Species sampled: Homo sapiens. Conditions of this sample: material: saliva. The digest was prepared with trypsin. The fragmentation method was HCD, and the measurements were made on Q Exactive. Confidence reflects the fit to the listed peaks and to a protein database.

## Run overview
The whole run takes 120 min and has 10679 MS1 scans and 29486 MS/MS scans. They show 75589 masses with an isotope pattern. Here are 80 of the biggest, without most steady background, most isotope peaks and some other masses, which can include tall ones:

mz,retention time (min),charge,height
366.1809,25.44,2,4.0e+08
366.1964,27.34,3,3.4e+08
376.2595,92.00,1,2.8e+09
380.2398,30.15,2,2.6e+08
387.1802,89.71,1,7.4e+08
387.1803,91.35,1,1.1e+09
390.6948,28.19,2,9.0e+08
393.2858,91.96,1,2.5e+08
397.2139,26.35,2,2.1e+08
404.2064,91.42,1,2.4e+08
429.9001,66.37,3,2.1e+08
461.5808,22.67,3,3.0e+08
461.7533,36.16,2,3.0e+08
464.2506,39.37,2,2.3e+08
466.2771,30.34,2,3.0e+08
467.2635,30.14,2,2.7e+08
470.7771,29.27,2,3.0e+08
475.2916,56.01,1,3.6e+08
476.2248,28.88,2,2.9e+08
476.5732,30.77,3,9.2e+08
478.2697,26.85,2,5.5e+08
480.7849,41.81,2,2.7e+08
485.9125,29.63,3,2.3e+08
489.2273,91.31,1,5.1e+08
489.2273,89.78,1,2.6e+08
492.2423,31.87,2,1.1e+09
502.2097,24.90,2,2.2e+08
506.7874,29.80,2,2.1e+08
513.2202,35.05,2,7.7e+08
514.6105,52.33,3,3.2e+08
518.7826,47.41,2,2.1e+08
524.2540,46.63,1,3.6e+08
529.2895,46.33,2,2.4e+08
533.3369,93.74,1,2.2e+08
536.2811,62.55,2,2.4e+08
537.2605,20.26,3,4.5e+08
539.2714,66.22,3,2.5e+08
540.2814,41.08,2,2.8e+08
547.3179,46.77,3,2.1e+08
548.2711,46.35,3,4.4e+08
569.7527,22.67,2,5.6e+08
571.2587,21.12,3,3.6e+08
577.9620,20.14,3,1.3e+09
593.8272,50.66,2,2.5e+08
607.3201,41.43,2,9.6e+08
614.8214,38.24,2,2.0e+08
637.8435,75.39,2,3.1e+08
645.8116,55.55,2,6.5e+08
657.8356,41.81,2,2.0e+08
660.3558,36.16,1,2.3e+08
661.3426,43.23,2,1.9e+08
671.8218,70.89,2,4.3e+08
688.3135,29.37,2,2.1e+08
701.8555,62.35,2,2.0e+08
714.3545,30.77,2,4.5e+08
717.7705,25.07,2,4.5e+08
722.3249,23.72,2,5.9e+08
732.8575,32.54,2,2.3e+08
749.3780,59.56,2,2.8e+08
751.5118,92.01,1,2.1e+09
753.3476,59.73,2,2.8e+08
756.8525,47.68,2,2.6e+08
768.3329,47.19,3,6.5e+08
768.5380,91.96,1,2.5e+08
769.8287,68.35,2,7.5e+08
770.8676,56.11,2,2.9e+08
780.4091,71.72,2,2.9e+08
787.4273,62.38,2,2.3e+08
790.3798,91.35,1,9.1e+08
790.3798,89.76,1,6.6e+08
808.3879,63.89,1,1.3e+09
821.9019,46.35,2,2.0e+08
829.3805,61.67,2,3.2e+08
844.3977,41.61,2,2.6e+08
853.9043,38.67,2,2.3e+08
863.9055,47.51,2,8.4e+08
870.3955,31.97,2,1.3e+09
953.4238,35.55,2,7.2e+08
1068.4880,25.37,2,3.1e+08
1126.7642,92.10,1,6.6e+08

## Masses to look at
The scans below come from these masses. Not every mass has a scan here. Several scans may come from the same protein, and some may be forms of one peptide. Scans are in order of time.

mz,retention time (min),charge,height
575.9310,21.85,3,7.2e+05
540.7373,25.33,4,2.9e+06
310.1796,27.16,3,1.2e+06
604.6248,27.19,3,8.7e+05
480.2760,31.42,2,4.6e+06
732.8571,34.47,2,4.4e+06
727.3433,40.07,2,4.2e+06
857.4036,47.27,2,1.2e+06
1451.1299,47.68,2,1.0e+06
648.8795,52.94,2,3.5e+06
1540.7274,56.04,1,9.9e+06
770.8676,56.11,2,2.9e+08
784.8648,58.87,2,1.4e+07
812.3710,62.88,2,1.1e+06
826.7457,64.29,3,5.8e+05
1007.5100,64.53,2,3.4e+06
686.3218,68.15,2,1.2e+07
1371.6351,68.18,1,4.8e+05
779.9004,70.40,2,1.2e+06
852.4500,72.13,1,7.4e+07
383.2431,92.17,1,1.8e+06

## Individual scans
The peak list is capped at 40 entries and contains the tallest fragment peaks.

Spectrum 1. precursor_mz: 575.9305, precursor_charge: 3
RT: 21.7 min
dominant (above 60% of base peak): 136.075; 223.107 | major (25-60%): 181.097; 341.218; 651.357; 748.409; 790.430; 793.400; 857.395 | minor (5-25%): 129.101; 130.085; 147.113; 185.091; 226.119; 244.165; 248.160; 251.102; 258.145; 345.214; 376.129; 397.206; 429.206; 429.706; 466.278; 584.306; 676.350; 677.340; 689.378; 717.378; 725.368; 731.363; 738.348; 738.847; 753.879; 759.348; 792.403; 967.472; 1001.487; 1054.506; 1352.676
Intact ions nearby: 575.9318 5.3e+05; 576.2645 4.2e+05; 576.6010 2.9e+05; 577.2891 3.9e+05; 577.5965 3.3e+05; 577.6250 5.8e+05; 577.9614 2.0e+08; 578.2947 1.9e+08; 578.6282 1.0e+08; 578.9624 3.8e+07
Assignment: SYSC(cam)QVTHE(me)GSTVEK (prob. 30%)
Source protein: Immunoglobulin lambda constant 2 (IGLC2, P0DOY2) (or a close relative), if the peptide is right
Annotation:
y1-H2O: 129.101
y1-NH3: 130.085
immonium Y: 136.075
y1: 147.113
a2: 223.107
b2: 251.102
y2-H2O: 258.145
int(SC(cam)Q): 376.129
y13++: 738.348
y13++ iso1: 738.847
y9: 1001.487

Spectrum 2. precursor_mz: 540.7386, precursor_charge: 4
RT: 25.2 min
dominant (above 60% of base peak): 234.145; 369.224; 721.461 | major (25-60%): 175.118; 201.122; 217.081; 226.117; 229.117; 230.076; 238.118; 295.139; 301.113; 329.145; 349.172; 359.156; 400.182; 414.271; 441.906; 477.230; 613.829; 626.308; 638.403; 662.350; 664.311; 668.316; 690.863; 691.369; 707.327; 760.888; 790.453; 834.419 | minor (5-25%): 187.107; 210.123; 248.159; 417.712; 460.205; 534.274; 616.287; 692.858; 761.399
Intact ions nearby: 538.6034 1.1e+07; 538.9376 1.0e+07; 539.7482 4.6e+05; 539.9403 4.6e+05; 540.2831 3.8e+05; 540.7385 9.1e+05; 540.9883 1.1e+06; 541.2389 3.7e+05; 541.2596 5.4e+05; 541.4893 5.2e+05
Assignment: none found

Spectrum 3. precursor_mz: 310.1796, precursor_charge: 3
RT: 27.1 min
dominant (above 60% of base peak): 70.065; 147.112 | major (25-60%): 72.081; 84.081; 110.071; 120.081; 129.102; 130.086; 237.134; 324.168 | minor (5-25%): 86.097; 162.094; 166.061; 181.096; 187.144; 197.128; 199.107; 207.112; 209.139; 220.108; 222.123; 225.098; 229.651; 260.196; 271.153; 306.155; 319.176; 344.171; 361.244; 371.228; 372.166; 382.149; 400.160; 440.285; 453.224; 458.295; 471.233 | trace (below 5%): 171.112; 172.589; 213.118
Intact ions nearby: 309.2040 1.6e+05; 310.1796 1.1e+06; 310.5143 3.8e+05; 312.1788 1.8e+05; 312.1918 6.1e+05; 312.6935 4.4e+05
Assignment: VHSFPTLK (prob. 99%)
Source protein: Protein disulfide-isomerase (P4HB, P07237)
Annotation:
immonium P: 70.065
immonium V: 72.081
immonium K-NH3: 84.081
immonium L/I: 86.097
immonium H: 110.071
immonium F: 120.081
y1-H2O: 129.102
y1-NH3: 130.086
y1: 147.112
int(PT-CO): 171.112
int(PT-H2O): 181.096
int(PT): 199.107
a2: 209.139
int(HS): 225.098
y4++: 229.651
b2: 237.134
y2: 260.196
b3-H2O: 306.155
b3: 324.168
y3: 361.244
int(HSF): 372.166
y4-H2O: 440.285
b4-H2O: 453.224
y4: 458.295
b4: 471.233

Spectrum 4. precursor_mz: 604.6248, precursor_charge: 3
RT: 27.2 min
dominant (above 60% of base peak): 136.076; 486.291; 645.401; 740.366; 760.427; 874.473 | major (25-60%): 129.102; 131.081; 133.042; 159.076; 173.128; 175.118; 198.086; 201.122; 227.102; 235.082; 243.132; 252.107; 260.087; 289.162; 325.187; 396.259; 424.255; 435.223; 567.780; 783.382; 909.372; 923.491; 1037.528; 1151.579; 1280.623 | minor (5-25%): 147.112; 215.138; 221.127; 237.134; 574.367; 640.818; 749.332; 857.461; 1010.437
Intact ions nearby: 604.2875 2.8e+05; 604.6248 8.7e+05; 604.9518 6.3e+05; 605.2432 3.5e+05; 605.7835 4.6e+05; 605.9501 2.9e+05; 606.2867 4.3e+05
Assignment: (carb)-LGEKLHRC(cam)NQNEDR (prob. 25%); or LGEK(carb)LHRC(cam)NQNEDR (prob. 5%)
Too few site-determining ions to place the modification firmly.
Source protein: Desmocollin-3 (DSC3, Q14574), a common contaminant, if the peptide is right
Annotation (first sequence):
a1: 129.102
immonium C(cam): 133.042
y1: 175.118
b9-NH3++: 567.780
b8: 1037.528
b9: 1151.579

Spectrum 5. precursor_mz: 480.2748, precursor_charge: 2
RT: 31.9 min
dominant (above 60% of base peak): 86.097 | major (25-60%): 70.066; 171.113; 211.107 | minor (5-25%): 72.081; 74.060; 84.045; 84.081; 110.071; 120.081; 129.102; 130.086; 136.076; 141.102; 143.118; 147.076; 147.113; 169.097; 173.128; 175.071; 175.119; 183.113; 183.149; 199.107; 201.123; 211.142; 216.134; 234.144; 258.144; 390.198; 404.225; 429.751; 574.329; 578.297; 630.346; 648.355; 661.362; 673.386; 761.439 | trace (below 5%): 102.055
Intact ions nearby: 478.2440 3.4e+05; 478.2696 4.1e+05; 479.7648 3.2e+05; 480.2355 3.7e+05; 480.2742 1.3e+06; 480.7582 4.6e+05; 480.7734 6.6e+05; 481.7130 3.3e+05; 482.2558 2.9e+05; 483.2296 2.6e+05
Assignment: TPLTAT(fo)LSK (prob. 45%); or TPLT(fo)ATLSK (prob. 45%)
Too few site-determining ions to place the modification firmly.
Source protein: Immunoglobulin heavy constant alpha 1 (IGHA1, P01876)
Annotation (first sequence):
immonium P: 70.066
a1: 74.060
immonium K-NH3: 84.081
immonium L/I: 86.097
y1-H2O: 129.102
y1-NH3: 130.086
y1: 147.113
a2: 171.113
int(LS-CO): 173.128
int(LS-H2O): 183.113
int(PL-CO): 183.149
b2: 199.107
int(LS): 201.123
int(PL): 211.142
y2-H2O: 216.134
y2: 234.144
y8++: 429.751
y6-H2O: 630.346
y6: 648.355
y7: 761.439

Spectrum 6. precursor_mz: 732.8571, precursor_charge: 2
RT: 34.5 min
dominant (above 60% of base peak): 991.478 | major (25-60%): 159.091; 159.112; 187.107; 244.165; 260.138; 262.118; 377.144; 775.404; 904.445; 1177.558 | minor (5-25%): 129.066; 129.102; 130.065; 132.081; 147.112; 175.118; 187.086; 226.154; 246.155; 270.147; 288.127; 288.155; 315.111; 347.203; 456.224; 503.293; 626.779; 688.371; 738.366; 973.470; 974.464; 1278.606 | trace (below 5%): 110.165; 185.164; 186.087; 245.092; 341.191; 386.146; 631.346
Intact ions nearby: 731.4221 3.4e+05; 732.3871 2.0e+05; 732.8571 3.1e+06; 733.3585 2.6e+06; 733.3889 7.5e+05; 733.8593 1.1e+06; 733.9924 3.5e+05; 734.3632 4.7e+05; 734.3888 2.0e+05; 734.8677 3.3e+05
Assignment: VLPGC(cam)AEPWNHGK (prob. 65%)
Source protein: Immunoglobulin heavy constant alpha 1 (IGHA1, P01876), if the peptide is right
Annotation:
y1-H2O: 129.102
y1: 147.112
immonium W: 159.091
a2: 185.164
y2-NH3: 187.107
y3: 341.191
y11++: 626.779
y6: 738.366

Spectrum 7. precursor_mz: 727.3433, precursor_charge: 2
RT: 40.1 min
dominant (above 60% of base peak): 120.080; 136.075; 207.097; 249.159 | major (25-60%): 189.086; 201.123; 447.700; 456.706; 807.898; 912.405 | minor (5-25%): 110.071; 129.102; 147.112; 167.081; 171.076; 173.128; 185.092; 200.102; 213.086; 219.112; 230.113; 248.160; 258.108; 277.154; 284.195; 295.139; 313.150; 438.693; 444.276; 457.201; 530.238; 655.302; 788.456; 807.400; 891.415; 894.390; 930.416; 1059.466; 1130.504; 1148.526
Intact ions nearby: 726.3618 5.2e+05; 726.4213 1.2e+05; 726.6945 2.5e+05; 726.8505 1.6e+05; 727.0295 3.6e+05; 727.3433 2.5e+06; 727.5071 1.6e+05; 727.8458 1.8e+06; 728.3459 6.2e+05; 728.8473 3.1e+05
Assignment: QEPSQGTTTFAVTS (prob. 85%)
Source protein: Immunoglobulin heavy constant alpha 1 (IGHA1, P01876)
Annotation:
immonium F: 120.080
y2-H2O: 189.086
y2: 207.097
a2: 230.113
b2: 258.108
int(PSQ-H2O): 295.139
int(PSQ): 313.150
b9-H2O: 912.405
b9: 930.416
b10-H2O: 1059.466
b11-H2O: 1130.504
b11: 1148.526

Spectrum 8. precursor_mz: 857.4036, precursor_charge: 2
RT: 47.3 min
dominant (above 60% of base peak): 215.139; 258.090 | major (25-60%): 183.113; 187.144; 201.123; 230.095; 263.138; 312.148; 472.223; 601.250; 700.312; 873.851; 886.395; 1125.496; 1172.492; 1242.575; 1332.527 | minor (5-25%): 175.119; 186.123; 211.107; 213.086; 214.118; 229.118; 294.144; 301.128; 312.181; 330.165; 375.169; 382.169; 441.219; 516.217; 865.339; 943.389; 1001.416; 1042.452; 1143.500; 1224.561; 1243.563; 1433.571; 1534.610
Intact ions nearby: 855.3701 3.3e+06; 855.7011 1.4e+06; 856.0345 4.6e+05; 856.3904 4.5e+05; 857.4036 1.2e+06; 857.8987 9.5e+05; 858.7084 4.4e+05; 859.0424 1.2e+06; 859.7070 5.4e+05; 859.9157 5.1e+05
Assignment: HYTNPSQDVTVPC(cam)PV (prob. 90%)
Source protein: Immunoglobulin heavy constant alpha 1 (IGHA1, P01876)
Annotation:
y2: 215.139
b2: 301.128
y3: 375.169
y4: 472.223
b4: 516.217
b6: 700.312
b8: 943.389
b9: 1042.452
b10-H2O: 1125.496
b10: 1143.500
b11-H2O: 1224.561
b11: 1242.575

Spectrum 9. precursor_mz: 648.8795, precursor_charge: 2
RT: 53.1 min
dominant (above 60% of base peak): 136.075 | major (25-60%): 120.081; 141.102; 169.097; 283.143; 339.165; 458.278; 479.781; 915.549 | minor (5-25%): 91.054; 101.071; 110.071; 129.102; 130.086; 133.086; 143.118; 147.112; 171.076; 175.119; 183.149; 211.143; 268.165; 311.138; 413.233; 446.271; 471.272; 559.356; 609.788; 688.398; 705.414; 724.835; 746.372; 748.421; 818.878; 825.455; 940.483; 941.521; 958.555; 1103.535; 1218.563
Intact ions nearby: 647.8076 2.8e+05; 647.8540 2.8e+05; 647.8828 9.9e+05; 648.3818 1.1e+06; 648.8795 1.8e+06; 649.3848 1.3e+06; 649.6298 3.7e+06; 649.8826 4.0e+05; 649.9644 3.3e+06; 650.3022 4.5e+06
Assignment: GLPAPIEK(carb)TISK (prob. 35%)
Source protein: Immunoglobulin heavy constant gamma 2 (IGHG2, P01859), if the peptide is right
Annotation:
y1-H2O: 129.102
y1-NH3: 130.086
a2: 143.118
y1: 147.112
b3: 268.165
y8-NH3++: 471.272
y8++: 479.781
y6: 748.421
y8-NH3: 941.521
y8: 958.555

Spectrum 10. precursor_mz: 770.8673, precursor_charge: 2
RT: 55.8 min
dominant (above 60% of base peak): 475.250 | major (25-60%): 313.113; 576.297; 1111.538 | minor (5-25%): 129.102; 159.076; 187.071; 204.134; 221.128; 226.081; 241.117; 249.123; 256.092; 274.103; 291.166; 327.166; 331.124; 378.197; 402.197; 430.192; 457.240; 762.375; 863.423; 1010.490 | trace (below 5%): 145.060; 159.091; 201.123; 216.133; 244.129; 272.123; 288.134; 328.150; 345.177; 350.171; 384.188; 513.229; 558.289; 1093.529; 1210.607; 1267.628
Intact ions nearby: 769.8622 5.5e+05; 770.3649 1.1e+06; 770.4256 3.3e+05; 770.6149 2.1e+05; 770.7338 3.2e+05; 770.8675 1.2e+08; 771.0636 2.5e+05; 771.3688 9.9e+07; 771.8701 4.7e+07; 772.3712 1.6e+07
Assignment: DASGVTFTWTPSSGK (prob. 99%)
Source protein: Immunoglobulin heavy constant alpha 1 (IGHA1, P01876)
Annotation:
y1-H2O: 129.102
int(SG): 145.060
a2: 159.076
immonium W: 159.091
b2: 187.071
int(VT): 201.123
y2: 204.134
int(TF-CO): 221.128
int(SGV): 244.129
int(TF): 249.123
b3-H2O: 256.092
int(PSS): 272.123
b3: 274.103
int(TW): 288.134
y3: 291.166
b4-H2O: 313.113
b4: 331.124
int(SGVT): 345.177
int(TFT): 350.171
y4: 378.197
a5: 402.197
b5: 430.192
y5-H2O: 457.240
y5: 475.250
b6-H2O: 513.229
y6-H2O: 558.289
y6: 576.297
y7: 762.375
y8: 863.423
y9: 1010.490
y10-H2O: 1093.529
y10: 1111.538
y11: 1210.607
y12: 1267.628

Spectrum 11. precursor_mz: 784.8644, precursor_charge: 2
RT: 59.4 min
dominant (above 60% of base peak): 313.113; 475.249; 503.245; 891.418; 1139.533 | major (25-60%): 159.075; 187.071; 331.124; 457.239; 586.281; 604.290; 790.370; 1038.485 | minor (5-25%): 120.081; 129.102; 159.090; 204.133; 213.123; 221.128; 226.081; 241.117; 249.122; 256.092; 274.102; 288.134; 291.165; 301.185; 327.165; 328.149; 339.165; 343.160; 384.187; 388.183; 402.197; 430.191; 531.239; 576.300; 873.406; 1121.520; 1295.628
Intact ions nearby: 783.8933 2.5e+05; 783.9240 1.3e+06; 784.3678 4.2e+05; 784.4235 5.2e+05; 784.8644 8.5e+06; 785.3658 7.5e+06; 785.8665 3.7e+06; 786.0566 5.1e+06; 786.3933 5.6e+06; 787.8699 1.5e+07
Compared with scan 10, the neutral mass is about 27.99 Da heavier. The peaks in common include scan 10's b2, b3, b4, b5, y2, y3 and y5. Shifted by that mass: scan 10's y6 to 604.290, y7 to 790.370, y8 to 891.418, y9 to 1038.485, y10 to 1139.533.
Assignment: DASGVTFTWT(fo)PSSGK (prob. 60%); or DASGVTFTWTPS(fo)SGK (prob. 25%)
Too few site-determining ions to place the modification firmly.
Source protein: Immunoglobulin heavy constant alpha 1 (IGHA1, P01876)
Annotation (first sequence):
immonium F: 120.081
y1-H2O: 129.102
a2: 159.075
immonium W: 159.090
b2: 187.071
y2: 204.133
int(TF-CO): 221.128
int(TF): 249.122
b3-H2O: 256.092
b3: 274.102
int(TW): 288.134
y3: 291.165
b4-H2O: 313.113
b4: 331.124
a5: 402.197
b5: 430.191
y5-H2O: 457.239
y5: 475.249
a6: 503.245
b6: 531.239
y6-H2O: 586.281
y6: 604.290
y7: 790.370
y8-H2O: 873.406
y8: 891.418
y9: 1038.485
y10-H2O: 1121.520
y10: 1139.533
y12: 1295.628

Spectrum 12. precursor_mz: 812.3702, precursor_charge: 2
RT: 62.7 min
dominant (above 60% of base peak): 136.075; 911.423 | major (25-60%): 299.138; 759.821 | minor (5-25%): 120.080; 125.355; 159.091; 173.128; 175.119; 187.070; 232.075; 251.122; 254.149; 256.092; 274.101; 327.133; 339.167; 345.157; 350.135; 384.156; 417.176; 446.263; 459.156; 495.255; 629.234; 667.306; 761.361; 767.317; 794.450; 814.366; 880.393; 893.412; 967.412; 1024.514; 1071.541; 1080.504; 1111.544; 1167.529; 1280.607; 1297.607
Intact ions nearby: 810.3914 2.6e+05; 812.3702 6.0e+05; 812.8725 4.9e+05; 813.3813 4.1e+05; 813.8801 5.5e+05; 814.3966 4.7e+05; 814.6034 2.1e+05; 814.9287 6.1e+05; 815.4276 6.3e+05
Assignment: YYGESLPFGDNSFK (prob. 99%)
Source protein: Lysosomal Pro-X carboxypeptidase (PRCP, P42785)
Annotation:
immonium F: 120.080
immonium Y: 136.075
int(GE): 187.070
int(GES-H2O): 256.092
int(GES): 274.101
a2: 299.138
b2: 327.133
int(YGE): 350.135
b3: 384.156
int(PFGD): 417.176
y4: 495.255
y6: 667.306
y7: 814.366
y8-H2O: 893.412
y8: 911.423
y9: 1024.514
y10: 1111.544
y12: 1297.607

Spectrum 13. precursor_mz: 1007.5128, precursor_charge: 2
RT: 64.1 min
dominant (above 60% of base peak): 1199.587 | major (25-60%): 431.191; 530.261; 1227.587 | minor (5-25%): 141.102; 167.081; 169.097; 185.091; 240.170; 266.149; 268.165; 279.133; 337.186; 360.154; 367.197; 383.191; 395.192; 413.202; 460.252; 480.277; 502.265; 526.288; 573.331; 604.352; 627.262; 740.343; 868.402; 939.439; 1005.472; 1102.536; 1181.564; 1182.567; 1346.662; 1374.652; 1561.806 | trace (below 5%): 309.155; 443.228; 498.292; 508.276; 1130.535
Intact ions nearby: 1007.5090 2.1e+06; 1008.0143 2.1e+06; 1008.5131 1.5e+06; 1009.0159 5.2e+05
Assignment: AAPSVT(fo)LFPPSSEELQANK (prob. 30%)
Source protein: Immunoglobulin lambda constant 2 (IGLC2, P0DOY2) (or a close relative), if the peptide is right
Annotation:
b4-H2O: 309.155
int(PSVT(fo)): 413.202
y4-NH3: 443.228
y4: 460.252
int(PSVT(fo)L): 526.288
y5: 573.331
int(PPSSEE): 627.262
y9: 1005.472
y10: 1102.536
y11-H2O: 1181.564
y11-NH3: 1182.567
y11: 1199.587
y12: 1346.662

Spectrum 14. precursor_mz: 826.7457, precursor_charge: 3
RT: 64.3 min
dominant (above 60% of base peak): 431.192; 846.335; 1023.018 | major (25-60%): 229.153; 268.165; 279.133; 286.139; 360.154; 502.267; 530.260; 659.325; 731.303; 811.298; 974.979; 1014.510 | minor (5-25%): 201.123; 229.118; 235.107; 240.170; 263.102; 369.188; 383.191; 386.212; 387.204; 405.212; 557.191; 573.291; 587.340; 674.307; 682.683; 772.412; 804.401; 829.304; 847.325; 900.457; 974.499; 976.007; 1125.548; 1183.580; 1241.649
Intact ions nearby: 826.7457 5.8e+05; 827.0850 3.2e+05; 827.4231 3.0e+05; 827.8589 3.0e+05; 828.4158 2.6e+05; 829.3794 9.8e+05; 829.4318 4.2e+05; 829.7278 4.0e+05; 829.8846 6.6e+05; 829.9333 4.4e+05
Assignment: unknown

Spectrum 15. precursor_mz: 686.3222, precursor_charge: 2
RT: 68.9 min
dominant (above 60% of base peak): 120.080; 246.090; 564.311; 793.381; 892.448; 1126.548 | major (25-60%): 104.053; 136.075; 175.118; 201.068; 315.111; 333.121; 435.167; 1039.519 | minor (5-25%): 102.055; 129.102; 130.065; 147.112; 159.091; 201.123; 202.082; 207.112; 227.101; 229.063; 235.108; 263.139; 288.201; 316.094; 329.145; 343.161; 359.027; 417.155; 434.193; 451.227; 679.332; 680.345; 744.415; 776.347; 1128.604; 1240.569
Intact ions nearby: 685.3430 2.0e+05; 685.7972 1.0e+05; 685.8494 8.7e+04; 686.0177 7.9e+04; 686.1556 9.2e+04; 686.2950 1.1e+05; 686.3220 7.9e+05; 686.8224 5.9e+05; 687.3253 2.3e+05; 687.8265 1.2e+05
Assignment: MNSFVNDIFER (prob. 99%)
Source protein: Histone H2B type 3-B (H2BC26, Q8N257) (or a close relative)
Annotation:
immonium E: 102.055
immonium M: 104.053
immonium F: 120.080
y1: 175.118
int(NS): 202.082
int(SF-CO): 207.112
b2-NH3: 229.063
int(SF): 235.108
b2: 246.090
b3-H2O: 315.111
b3-NH3: 316.094
int(VND): 329.145
b3: 333.121
int(NDI): 343.161
y3: 451.227
y4: 564.311
y5: 679.332
y6-NH3: 776.347
y6: 793.381
y7: 892.448
y8: 1039.519
y9: 1126.548

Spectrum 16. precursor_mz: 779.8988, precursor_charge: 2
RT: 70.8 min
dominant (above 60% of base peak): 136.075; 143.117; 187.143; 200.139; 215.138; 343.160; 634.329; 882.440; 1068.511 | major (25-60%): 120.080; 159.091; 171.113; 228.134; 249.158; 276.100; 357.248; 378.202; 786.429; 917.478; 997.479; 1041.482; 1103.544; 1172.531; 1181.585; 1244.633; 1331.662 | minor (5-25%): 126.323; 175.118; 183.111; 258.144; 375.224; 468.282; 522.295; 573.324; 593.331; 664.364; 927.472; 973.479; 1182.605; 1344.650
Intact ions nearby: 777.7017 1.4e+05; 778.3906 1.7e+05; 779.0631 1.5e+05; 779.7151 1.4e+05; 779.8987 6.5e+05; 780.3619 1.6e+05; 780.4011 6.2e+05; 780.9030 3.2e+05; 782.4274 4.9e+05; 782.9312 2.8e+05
Assignment: TLYLADTFPTNFR (prob. 99%)
Source protein: Plasma serine protease inhibitor (SERPINA5, P05154)
Annotation:
immonium F: 120.080
immonium Y: 136.075
y1: 175.118
a2: 187.143
b2: 215.138
b3: 378.202
y5: 634.329
y7: 882.440
y8: 997.479
y9: 1068.511
y10: 1181.585
y11: 1344.650

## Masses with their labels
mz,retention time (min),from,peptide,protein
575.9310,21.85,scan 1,SYSC(cam)QVTHE(me)GSTVEK (only a guess),"IGLC2 (or a close relative), if the peptide is right"
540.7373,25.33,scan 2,not assigned,-
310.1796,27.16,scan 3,VHSFPTLK,P4HB
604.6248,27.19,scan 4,(carb)-LGEKLHRC(cam)NQNEDR (only a guess),"DSC3, a contaminant, if the peptide is right"
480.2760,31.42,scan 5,TPLTAT(fo)LSK (site uncertain),IGHA1
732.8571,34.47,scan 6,VLPGC(cam)AEPWNHGK (uncertain),"IGHA1, if the peptide is right"
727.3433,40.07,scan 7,QEPSQGTTTFAVTS,IGHA1
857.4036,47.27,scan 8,HYTNPSQDVTVPC(cam)PV,IGHA1
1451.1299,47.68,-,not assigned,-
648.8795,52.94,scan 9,GLPAPIEK(carb)TISK (only a guess),"IGHG2, if the peptide is right"
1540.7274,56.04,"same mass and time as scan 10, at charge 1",DASGVTFTWTPSSGK,IGHA1
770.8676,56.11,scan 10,DASGVTFTWTPSSGK,IGHA1
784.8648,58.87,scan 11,DASGVTFTWT(fo)PSSGK (site uncertain),IGHA1
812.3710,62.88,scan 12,YYGESLPFGDNSFK,PRCP
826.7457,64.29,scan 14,not assigned,-
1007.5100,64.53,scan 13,AAPSVT(fo)LFPPSSEELQANK (only a guess),"IGLC2 (or a close relative), if the peptide is right"
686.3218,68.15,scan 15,MNSFVNDIFER,H2BC26 (or a close relative)
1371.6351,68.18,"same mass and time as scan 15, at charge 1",MNSFVNDIFER,H2BC26 (or a close relative)
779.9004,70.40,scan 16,TLYLADTFPTNFR,SERPINA5
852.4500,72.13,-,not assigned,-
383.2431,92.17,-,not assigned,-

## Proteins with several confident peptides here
- Scans 5, 7, 8, 10 and 11: 4 peptides of Immunoglobulin heavy constant alpha 1 (IGHA1, P01876). These scans cover residues 89-103, 154-168, 213-221 and 283-296 of its 398 residues. Scan 6 may belong here too.